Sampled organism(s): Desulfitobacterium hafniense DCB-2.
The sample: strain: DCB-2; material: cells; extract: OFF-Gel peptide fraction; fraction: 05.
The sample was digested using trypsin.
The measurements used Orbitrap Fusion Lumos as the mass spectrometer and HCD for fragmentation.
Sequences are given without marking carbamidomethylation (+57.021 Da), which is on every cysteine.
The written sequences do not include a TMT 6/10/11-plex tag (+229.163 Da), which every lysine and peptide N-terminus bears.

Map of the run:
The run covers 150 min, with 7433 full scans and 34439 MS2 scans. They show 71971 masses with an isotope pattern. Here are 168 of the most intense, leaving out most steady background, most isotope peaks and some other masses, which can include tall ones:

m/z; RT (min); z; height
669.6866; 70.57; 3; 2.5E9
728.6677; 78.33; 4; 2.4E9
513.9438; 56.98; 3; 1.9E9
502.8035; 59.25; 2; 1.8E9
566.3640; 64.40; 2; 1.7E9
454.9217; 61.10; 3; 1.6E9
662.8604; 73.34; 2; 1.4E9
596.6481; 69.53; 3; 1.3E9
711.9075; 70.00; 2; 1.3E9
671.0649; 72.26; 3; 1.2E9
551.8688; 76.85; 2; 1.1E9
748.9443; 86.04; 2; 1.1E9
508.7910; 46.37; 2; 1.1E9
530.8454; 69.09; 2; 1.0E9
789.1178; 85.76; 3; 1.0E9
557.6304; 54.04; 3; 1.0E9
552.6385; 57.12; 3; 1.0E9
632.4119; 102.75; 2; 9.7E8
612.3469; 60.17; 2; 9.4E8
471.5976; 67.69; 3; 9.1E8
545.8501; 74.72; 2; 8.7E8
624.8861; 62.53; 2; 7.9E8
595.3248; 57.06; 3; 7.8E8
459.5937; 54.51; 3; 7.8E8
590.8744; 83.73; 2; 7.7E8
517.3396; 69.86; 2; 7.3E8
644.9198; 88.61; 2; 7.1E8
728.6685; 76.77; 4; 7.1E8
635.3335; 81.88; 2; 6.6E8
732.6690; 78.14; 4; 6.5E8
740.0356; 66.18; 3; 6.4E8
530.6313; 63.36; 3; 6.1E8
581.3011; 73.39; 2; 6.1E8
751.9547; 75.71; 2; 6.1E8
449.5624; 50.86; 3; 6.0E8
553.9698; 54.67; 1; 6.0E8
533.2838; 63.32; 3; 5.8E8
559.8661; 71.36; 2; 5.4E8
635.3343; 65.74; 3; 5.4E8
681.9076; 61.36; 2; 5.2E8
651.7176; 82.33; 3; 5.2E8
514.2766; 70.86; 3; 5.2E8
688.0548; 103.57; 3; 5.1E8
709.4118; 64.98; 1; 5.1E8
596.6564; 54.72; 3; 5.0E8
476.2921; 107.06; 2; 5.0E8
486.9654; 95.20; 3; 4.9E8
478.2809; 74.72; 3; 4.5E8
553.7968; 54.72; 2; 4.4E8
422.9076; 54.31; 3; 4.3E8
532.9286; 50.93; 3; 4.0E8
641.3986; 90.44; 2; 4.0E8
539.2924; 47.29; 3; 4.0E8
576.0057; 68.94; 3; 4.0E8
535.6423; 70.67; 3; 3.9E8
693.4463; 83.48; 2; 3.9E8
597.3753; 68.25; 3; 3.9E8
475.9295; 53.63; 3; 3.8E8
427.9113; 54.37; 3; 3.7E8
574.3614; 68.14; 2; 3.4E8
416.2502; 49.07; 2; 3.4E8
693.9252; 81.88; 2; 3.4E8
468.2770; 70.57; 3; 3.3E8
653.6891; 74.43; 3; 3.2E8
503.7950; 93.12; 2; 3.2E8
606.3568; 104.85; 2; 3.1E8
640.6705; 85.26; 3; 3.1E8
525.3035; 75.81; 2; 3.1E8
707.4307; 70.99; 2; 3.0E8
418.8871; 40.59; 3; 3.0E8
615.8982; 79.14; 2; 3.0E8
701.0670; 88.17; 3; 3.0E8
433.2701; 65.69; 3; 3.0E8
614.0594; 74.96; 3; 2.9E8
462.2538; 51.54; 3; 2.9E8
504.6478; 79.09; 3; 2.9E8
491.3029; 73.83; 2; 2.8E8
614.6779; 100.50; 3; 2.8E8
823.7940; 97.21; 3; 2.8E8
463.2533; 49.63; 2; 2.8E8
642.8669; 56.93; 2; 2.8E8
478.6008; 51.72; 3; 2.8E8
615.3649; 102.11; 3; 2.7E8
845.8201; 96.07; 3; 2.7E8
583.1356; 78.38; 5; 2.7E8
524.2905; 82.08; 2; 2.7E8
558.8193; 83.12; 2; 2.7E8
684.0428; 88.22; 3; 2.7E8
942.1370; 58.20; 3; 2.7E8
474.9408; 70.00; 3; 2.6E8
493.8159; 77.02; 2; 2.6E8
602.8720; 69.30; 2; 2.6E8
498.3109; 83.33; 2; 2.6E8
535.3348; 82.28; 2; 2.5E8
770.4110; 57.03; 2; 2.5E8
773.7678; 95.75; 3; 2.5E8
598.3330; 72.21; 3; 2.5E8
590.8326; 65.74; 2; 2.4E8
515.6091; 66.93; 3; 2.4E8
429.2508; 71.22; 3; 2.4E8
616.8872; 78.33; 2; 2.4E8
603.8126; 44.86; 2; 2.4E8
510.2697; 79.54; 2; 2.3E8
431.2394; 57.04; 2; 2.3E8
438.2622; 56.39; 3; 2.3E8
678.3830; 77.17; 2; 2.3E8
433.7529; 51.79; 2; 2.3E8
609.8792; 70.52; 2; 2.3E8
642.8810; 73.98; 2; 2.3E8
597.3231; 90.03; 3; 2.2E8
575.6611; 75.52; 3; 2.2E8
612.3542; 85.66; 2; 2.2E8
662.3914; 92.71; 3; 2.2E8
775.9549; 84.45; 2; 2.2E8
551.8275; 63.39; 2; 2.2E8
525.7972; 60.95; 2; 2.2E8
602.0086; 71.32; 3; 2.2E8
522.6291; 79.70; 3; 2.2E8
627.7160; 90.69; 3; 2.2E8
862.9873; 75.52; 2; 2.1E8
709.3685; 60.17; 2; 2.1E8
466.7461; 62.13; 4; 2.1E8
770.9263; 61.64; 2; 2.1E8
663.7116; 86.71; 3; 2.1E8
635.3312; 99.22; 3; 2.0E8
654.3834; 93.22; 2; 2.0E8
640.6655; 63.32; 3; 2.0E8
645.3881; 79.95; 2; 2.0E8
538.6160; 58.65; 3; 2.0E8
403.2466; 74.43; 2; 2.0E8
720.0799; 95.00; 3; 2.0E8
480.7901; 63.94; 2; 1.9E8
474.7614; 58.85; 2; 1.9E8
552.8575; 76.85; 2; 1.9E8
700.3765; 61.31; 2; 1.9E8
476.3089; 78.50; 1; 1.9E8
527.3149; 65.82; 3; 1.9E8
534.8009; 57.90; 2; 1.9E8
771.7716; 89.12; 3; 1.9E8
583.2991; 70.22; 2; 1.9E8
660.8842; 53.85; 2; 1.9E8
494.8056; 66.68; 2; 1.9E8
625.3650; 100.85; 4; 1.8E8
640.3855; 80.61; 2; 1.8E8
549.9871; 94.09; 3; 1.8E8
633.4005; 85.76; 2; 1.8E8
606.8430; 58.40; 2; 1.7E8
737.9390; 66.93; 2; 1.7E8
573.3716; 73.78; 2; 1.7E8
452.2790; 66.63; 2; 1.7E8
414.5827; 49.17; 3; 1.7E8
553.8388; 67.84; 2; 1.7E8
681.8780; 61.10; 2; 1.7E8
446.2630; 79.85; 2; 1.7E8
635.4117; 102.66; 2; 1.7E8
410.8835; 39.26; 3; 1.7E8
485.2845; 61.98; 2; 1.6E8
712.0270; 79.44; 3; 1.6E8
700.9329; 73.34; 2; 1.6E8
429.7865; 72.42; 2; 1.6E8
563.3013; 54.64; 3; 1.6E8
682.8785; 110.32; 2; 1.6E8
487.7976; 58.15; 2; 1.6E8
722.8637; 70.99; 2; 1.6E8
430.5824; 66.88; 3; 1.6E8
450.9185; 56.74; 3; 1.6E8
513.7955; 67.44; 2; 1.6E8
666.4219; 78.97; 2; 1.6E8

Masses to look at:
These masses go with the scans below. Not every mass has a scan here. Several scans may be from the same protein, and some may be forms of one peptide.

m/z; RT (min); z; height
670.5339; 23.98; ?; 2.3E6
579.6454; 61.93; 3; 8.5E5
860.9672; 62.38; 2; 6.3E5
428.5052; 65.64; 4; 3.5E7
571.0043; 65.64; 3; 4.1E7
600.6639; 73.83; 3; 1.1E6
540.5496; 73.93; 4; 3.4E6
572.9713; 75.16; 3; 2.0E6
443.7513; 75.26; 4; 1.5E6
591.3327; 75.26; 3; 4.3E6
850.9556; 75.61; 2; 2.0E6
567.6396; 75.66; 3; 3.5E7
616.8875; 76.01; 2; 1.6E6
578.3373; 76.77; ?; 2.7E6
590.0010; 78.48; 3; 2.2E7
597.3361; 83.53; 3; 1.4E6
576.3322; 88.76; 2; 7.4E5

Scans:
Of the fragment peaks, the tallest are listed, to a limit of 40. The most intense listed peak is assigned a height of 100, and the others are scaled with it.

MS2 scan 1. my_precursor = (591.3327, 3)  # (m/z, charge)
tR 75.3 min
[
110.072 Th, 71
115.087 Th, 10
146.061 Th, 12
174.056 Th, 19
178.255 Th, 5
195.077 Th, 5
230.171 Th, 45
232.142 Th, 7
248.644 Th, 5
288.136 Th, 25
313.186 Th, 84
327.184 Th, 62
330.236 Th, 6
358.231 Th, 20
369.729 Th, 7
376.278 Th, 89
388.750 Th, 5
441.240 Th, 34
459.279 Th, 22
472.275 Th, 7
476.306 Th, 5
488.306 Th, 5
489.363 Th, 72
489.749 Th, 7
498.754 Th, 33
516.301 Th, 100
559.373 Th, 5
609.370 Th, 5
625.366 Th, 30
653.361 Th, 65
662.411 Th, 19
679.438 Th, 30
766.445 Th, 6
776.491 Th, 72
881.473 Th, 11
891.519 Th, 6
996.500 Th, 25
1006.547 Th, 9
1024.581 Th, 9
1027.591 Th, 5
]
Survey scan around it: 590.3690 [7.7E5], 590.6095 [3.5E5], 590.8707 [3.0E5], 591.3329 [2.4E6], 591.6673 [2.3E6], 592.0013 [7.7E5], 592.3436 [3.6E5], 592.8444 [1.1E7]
Best hit: QTGHIDDPW(kyn)IK
Confidence in the match: 0.90
Matched peaks:
110.072	imm(H)
230.171	intact tag
288.136	int. PW(kyn)
327.184	b4^2
330.236	a1
358.231	b1
376.278	y1
388.750	y4^2
441.240	b6^2
459.279	b2
488.306	a3
489.363	y2
489.749	b7-18^2
498.754	b7^2
516.301	b3
625.366	a4
653.361	b4
662.411	y3-17
679.438	y3
766.445	b5
776.491	y4
881.473	b6
891.519	y5
996.500	b7
1006.547	y6

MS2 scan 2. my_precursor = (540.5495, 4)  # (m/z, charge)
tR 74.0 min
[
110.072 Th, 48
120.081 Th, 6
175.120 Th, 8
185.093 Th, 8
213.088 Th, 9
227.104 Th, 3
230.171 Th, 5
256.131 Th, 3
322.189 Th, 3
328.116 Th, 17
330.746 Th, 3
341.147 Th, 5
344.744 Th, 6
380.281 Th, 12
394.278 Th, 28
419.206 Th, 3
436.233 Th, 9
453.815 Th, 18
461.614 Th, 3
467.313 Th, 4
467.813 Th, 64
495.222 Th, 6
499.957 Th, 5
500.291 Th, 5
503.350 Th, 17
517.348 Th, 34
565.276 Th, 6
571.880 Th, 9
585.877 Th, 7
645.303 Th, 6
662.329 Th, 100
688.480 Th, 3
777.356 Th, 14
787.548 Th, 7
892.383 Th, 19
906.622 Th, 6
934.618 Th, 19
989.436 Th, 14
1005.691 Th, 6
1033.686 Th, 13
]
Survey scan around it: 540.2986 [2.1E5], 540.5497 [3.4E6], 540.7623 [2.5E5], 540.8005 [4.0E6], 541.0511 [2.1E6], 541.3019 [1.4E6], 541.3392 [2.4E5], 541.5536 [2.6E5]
Best hit: KTVFVHPDDPENFR
Confidence in the match: 0.99
Matched peaks:
110.072	imm(H)
120.081	imm(F)
175.120	y1
185.093	int. PD-28
213.088	int. PD
227.104	int. PE
230.171	intact tag
322.189	y2
328.116	int. PDD
341.147	int. PEN
344.744	b2^2
394.278	b3^2
419.206	y3-17
436.233	y3
461.614	b8^3
467.813	b4^2
495.222	y8^2
499.957	b9^3
500.291	b9^3 13C
517.348	b5^2
565.276	y4
585.877	b6^2
645.303	y5-17
662.329	y5
688.480	b2
777.356	y6
787.548	b3
892.383	y7
906.622	a4
934.618	b4
989.436	y8
1005.691	a5
1033.686	b5

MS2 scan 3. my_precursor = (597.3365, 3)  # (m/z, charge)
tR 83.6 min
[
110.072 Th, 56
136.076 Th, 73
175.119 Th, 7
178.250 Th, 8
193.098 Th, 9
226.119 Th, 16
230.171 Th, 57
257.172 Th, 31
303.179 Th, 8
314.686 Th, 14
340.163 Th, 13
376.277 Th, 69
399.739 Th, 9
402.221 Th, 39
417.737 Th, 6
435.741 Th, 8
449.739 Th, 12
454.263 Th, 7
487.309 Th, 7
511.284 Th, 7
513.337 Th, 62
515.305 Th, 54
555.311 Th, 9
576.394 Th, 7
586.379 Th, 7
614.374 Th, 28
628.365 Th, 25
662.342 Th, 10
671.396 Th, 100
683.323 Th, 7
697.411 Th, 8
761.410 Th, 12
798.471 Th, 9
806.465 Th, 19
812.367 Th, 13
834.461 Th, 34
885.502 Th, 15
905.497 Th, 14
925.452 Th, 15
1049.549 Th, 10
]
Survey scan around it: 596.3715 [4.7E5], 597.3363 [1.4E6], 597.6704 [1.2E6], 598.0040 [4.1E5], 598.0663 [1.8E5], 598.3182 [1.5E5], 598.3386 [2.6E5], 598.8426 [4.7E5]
Best hit: GDLVGYASGLDHK
Confidence in the match: 0.99
Matched peaks:
110.072	imm(H)
136.076	imm(Y)
230.171	intact tag
257.172	y2^2
314.686	y3^2
376.277	y1
399.739	y5^2
402.221	b2
487.309	a3
513.337	y2
515.305	b3
586.379	a4
614.374	b4
628.365	y3
671.396	b5
798.471	y5
806.465	a6
834.461	b6
885.502	y6
905.497	b7
1049.549	b9

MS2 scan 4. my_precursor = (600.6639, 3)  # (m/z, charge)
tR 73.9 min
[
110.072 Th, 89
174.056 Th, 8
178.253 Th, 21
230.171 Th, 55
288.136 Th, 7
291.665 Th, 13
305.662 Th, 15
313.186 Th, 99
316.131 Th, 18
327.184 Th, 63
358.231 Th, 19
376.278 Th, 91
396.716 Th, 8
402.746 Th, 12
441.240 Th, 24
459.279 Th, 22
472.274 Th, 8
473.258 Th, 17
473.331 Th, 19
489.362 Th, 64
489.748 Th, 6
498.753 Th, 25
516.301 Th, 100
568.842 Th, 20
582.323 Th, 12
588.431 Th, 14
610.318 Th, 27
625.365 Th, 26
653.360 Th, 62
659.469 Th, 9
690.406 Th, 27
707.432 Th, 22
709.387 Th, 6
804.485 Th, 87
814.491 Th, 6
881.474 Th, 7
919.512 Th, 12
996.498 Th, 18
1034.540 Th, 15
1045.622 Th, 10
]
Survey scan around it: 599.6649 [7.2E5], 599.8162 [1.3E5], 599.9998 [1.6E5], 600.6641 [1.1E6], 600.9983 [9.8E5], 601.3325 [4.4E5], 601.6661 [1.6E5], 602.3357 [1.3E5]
Compared with scan 1, the neutral mass is about 27.99 Da heavier. Shared peaks include that scan's b4, b4^2, b6, b6^2, b7, b7^2, y1 and y2. Shifted by that mass, divided by the ion's charge: scan 1's y3 to 707.432, y4 to 804.485, y4^2 to 402.746, y5 to 919.512, y6 to 1034.540.
Best hit: QTGHIDDPW(diox)IK
Confidence in the match: 0.90
Matched peaks:
110.072	imm(H)
230.171	intact tag
288.136	int. PW(diox)-28
316.131	int. PW(diox)
327.184	b4^2
358.231	b1
376.278	y1
402.746	y4^2
441.240	b6^2
459.279	b2
489.362	y2
489.748	b7-18^2
498.753	b7^2
516.301	b3
625.365	a4
653.360	b4
690.406	y3-17
707.432	y3
804.485	y4
881.474	b6
919.512	y5
996.498	b7
1034.540	y6

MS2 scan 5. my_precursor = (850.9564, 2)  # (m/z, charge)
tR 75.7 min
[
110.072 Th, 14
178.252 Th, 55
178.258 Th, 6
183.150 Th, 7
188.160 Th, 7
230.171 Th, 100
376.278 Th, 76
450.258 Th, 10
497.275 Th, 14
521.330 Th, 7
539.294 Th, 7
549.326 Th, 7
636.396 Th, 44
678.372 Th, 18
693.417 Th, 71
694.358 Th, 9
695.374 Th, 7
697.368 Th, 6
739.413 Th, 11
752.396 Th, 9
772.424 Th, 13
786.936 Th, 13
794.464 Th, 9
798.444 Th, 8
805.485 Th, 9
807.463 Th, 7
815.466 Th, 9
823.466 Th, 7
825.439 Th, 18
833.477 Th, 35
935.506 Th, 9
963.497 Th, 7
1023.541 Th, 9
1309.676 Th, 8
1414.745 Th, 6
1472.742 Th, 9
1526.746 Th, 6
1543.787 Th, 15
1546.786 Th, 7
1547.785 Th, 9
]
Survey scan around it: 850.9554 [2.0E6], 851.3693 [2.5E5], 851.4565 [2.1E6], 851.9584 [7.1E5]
Best hit: YGVEFHPQPIRE
Confidence in the match: 0.90
Matched peaks:
110.072	imm(H)
230.171	intact tag
450.258	b2
497.275	y4-17
521.330	a3
549.326	b3
678.372	b4
739.413	y6
825.439	b5
1023.541	y8

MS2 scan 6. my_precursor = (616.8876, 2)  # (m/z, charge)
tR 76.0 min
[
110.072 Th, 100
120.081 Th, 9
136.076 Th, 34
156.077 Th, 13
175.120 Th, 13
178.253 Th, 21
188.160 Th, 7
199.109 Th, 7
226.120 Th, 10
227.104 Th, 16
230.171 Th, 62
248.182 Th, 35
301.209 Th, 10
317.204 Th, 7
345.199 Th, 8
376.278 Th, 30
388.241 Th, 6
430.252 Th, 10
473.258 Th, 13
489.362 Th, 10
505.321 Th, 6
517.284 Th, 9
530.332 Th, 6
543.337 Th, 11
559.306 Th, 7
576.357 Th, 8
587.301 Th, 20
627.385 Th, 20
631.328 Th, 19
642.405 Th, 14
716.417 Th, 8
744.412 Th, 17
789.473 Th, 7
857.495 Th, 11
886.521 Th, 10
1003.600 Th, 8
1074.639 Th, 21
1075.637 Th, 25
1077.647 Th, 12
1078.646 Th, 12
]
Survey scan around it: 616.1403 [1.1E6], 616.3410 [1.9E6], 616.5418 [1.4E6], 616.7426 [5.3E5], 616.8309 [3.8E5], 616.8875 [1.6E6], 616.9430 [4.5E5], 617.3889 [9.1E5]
Best hit: SAENLLK
Confidence in the match: 0.99
Matched peaks:
230.171	intact tag
317.204	b1
376.278	y1
388.241	b2
489.362	y2
517.284	b3
631.328	b4
716.417	a5
744.412	b5
857.495	b6

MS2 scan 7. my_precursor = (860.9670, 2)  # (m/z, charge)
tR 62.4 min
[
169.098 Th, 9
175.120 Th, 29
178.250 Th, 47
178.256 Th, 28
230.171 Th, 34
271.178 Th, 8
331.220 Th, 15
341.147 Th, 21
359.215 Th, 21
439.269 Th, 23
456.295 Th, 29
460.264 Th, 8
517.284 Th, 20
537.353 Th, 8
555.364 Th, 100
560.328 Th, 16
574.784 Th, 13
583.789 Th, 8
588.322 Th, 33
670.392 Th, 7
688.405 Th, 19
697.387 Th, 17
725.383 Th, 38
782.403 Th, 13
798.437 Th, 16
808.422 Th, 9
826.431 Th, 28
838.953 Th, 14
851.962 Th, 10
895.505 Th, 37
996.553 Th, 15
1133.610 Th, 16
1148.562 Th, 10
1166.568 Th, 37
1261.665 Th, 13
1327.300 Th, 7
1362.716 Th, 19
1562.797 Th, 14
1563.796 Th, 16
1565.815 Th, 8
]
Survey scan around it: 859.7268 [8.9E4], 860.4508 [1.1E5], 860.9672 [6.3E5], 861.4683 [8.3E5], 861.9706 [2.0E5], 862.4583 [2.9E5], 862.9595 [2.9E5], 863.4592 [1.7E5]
Best hit: ETGAHTPQDVPALR
Confidence in the match: 0.99
Matched peaks:
169.098	int. PA
175.120	y1
230.171	intact tag
271.178	y2-17
331.220	a1
341.147	int. PQD
359.215	b1
439.269	y4-17
456.295	y4
460.264	b2
517.284	b3
555.364	y5
560.328	a4
574.784	b9-18^2
583.789	b9^2
588.322	b4
670.392	y6
697.387	a5
725.383	b5
798.437	a6
808.422	b6-18
826.431	b6
851.962	p-18^2
895.505	y8
996.553	y9
1133.610	y10
1148.562	b9-18
1166.568	b9
1261.665	y12
1362.716	y13

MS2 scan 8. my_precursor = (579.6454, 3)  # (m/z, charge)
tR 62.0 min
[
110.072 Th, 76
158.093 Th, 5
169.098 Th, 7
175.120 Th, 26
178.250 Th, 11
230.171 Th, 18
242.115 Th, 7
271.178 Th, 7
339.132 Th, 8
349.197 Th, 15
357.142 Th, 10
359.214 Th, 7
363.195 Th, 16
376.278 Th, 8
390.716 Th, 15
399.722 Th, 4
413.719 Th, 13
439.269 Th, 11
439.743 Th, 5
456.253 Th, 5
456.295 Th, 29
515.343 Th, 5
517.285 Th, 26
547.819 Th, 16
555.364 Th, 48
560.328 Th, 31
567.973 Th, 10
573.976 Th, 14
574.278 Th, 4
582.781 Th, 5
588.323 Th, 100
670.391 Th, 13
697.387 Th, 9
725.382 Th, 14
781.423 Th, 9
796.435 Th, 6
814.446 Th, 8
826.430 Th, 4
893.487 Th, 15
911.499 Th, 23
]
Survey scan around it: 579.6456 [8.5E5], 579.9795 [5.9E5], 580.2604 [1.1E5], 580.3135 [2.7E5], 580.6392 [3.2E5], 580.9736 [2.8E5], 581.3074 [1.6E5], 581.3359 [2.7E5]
Compared with scan 7, the neutral mass is about 15.99 Da heavier. The peaks in common include scan 7's b3, b4, b5, b6, y1, y4, y5 and y6. Shifted by that mass: scan 7's y8 to 911.499.
Best hit: ETGAHTP(ox)QDVPALR
Confidence in the match: 0.65
Matched peaks:
110.072	imm(H)
158.093	y1-17
169.098	int. PA
175.120	y1
230.171	intact tag
242.115	int. P(ox)Q
271.178	y2-17
357.142	int. P(ox)QD
359.214	b1
363.195	b5^2
413.719	b6^2
439.269	y4-17
456.253	y8^2
456.295	y4
517.285	b3
555.364	y5
560.328	a4
582.781	b9-18^2
588.323	b4
670.391	y6
697.387	a5
725.382	b5
781.423	y7-17
826.430	b6
893.487	y8-18
911.499	y8

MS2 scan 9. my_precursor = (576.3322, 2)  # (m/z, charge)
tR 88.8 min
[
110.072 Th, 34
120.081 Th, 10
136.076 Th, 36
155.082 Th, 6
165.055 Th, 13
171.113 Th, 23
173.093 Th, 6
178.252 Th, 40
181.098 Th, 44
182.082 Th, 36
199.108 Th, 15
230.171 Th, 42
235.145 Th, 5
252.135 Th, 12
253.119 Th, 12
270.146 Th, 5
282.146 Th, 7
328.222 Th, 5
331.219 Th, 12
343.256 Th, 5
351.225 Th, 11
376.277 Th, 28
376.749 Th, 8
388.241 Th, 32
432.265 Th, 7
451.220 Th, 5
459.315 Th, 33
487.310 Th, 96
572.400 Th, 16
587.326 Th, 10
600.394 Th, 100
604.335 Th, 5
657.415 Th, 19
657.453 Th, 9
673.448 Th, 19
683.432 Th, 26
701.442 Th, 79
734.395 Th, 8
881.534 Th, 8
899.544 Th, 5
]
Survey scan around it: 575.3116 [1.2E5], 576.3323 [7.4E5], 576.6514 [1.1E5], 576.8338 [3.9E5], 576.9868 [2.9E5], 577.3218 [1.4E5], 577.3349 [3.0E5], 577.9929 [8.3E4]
Best hit: TGVLTPTAY
Confidence in the match: 0.99
Matched peaks:
136.076	imm(Y)
155.082	int. TA-18
171.113	int. TP-28
173.093	int. TA
181.098	int. TP-18
182.082	y1
199.108	int. TP
230.171	intact tag
252.135	int. PTA-18
253.119	y2
270.146	int. PTA
331.219	b1
388.241	b2
451.220	y4
459.315	a3
487.310	b3
572.400	a4
600.394	b4
673.448	a5
683.432	b5-18
701.442	b5
881.534	b7-18
899.544	b7

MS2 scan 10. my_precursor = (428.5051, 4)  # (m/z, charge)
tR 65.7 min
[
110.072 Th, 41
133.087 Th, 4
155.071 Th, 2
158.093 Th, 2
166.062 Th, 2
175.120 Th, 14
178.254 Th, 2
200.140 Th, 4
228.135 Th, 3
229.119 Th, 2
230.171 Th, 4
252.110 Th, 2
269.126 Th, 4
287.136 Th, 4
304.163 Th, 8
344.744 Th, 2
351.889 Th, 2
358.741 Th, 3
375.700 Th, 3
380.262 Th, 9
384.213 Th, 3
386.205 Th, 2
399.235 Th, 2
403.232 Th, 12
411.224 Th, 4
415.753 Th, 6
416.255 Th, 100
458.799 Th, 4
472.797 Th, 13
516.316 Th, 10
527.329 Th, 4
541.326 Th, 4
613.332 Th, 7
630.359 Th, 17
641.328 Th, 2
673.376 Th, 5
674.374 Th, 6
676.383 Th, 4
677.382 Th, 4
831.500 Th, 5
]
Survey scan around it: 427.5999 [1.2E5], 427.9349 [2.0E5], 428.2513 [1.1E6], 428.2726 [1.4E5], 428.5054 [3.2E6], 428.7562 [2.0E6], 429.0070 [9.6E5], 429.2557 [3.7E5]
Best hit: KEDIHNLVER
Confidence in the match: 0.99
Matched peaks:
110.072	imm(H)
158.093	y1-17
175.120	y1
200.140	int. NL-28
228.135	int. NL
229.119	int. DI
230.171	intact tag
252.110	int. HN
287.136	y2-17
304.163	y2
358.741	b2^2
375.700	y6-17^2
384.213	y6^2
386.205	y3-17
399.235	b6^3
403.232	y3
416.255	b3^2
472.797	b4^2
516.316	y4
541.326	b5^2
613.332	y5-17
630.359	y5
831.500	b3

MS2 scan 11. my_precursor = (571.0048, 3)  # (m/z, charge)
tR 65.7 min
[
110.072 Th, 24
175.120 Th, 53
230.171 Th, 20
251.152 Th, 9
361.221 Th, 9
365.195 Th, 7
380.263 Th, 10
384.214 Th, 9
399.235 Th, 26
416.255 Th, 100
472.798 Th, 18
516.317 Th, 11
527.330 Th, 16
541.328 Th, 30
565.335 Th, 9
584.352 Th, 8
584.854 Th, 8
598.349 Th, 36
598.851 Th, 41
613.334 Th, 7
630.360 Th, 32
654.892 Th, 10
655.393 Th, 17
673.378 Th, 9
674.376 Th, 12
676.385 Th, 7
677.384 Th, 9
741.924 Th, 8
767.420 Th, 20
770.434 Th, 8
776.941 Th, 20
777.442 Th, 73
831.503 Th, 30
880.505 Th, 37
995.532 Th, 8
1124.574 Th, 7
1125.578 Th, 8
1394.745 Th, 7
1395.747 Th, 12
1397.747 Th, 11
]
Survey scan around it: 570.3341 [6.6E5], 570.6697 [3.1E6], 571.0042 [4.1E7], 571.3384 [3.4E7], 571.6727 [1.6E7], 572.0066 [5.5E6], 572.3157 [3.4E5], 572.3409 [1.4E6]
Same neutral mass as scan 10, at another charge and at about the same time. The peaks in common include scan 10's b3, b3^2, b4^2, b5^2, y1, y4, y5 and y6^2.
Best hit: KEDIHNLVER
Confidence in the match: 0.99
Matched peaks:
110.072	imm(H)
175.120	y1
230.171	intact tag
251.152	int. IH
365.195	int. IHN
384.214	y6^2
416.255	b3^2
472.798	b4^2
516.317	y4
541.328	b5^2
565.335	p-17^3
598.349	b6^2
598.851	b6^2 13C
613.334	y5-17
630.360	y5
654.892	b7^2
767.420	y6
831.503	b3
880.505	y7
995.532	y8
1124.574	y9
1125.578	y9 13C

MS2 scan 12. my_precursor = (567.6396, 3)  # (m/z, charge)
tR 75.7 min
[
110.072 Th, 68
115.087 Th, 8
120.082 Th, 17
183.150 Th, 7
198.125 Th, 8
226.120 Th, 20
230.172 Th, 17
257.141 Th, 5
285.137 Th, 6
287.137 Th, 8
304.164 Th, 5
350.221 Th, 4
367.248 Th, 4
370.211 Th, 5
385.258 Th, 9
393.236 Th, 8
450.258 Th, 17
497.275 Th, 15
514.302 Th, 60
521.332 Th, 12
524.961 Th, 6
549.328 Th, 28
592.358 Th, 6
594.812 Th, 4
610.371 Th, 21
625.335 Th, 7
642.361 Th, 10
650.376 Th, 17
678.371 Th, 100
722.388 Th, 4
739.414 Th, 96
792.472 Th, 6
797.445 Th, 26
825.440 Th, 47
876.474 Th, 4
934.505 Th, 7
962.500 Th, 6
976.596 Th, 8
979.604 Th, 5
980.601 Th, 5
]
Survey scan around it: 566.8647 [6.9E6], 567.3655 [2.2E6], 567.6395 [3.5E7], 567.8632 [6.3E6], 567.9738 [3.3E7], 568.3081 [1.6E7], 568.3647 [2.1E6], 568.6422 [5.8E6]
Same neutral mass as scan 5, in a different charge state and at about the same time. Shared peaks include that scan's b2, b3, b4, b5 and y6.
Best hit: YGVEFHPQPIRE
Confidence in the match: 0.99
Matched peaks:
110.072	imm(H)
120.082	imm(F)
198.125	int. PQ-28
226.120	int. PQ
230.172	intact tag
257.141	int. FH-28
285.137	int. FH
287.137	y2-17
304.164	y2
367.248	int. PIR
370.211	y6^2
393.236	b1
450.258	b2
497.275	y4-17
514.302	y4
521.332	a3
549.328	b3
592.358	int. PQPIR
625.335	y5-17
642.361	y5
650.376	a4
678.371	b4
722.388	y6-17
739.414	y6
797.445	a5
825.440	b5
876.474	y7
934.505	a6
962.500	b6

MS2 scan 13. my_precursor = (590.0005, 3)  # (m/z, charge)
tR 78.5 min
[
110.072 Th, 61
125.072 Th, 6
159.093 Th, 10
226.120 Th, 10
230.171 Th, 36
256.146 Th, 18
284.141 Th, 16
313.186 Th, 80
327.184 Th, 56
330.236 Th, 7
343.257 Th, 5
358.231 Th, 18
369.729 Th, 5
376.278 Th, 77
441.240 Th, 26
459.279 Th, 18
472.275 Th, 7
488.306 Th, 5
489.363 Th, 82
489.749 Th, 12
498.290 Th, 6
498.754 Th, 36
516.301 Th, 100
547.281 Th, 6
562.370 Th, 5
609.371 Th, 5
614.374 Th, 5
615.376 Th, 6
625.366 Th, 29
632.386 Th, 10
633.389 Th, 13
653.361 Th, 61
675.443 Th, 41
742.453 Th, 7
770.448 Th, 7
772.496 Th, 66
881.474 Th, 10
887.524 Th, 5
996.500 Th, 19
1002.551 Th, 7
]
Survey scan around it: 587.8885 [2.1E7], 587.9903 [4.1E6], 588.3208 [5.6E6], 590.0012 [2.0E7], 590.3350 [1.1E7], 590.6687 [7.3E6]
Relative to scan 1, this peptide measures about 4.00 Da lighter. Shared peaks include that scan's b4, b4^2, b6, b6^2, b7, b7^2, y1 and y2. Shifted by that mass: scan 1's y3 to 675.443, y4 to 772.496, y5 to 887.524, y6 to 1002.551.
Best hit: QTGHIDDPWIK
Confidence in the match: 0.99
Matched peaks:
110.072	imm(H)
159.093	imm(W)
230.171	intact tag
256.146	int. PW-28
284.141	int. PW
327.184	b4^2
330.236	a1
358.231	b1
376.278	y1
441.240	b6^2
459.279	b2
488.306	a3
489.363	y2
489.749	b7-18^2
498.290	b3-18
498.754	b7^2
516.301	b3
547.281	b8^2
625.366	a4
653.361	b4
675.443	y3
772.496	y4
881.474	b6
887.524	y5
996.500	b7
1002.551	y6

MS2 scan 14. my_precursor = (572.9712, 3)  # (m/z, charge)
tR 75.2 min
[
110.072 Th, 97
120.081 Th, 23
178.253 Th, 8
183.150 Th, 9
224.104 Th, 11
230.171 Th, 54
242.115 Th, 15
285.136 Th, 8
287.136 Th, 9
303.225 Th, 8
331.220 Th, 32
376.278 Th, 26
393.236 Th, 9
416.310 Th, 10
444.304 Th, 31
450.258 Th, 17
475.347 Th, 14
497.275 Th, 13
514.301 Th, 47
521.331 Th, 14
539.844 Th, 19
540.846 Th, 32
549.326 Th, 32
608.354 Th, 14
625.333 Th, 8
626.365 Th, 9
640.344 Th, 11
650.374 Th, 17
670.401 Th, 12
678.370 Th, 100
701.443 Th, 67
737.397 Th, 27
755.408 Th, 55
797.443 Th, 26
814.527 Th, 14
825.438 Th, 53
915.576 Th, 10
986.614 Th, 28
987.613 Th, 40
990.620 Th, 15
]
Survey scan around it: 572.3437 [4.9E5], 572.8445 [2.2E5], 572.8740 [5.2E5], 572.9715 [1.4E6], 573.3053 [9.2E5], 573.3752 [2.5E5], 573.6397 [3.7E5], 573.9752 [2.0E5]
Relative to scan 5, this peptide measures about 15.99 Da heavier. Recurring here: scan 5's b2, b3, b4 and b5. Moved by the same mass: scan 5's y6 to 755.408.
Best hit: YGVEFHP(ox)QPIRE
Confidence in the match: 0.75
Matched peaks:
110.072	imm(H)
120.081	imm(F)
230.171	intact tag
242.115	int. P(ox)Q
285.136	int. FH
287.136	y2-17
393.236	b1
450.258	b2
497.275	y4-17
514.301	y4
521.331	a3
549.326	b3
608.354	int. P(ox)QPIR
625.333	y5-17
650.374	a4
678.370	b4
737.397	y6-18
755.408	y6
797.443	a5
825.438	b5

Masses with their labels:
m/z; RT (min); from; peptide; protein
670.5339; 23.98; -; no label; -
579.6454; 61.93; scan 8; ETGAHTP(ox)QDVPALR (uncertain); Metal dependent phosphohydrolase (B8FUL4), if the peptide is right
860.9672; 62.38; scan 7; ETGAHTPQDVPALR; Metal dependent phosphohydrolase (B8FUL4)
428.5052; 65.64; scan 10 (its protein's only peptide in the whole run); KEDIHNLVER; DUF2281 domain-containing protein (B8FR27) (rests on one peptide)
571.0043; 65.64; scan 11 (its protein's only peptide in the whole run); KEDIHNLVER; DUF2281 domain-containing protein (B8FR27) (rests on one peptide)
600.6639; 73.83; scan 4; QTGHIDDPW(diox)IK; prfC
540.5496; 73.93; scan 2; KTVFVHPDDPENFR; O-acetylhomoserine/O-acetylserine sulfhydrylase (B8G0Z0)
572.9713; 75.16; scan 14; YGVEFHP(ox)QPIRE (uncertain); prfC, if the peptide is right
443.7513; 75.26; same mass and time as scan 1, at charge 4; QTGHIDDPW(kyn)IK; prfC
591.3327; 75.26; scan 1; QTGHIDDPW(kyn)IK; prfC
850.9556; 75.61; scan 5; YGVEFHPQPIRE; prfC
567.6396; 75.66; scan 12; YGVEFHPQPIRE; prfC
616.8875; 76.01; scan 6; SAENLLK; ligA
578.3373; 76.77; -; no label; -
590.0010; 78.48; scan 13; QTGHIDDPWIK; prfC
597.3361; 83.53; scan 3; GDLVGYASGLDHK; Methylated-DNA--protein-cysteine methyltransferase (B8G271)
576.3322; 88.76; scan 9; TGVLTPTAY; ligA

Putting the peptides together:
- Scans 1, 4, 5, 12 and 13: 2 peptides of Peptide chain release factor 3 (prfC, B8G1M0). These scans cover residues 205-215 and 518-529 of its 529 residues. Scan 14 may belong here too.
- Scans 6 and 9: 2 peptides of DNA ligase (ligA, B8FP44). These scans cover residues 328-336 and 485-491 of its 659 residues.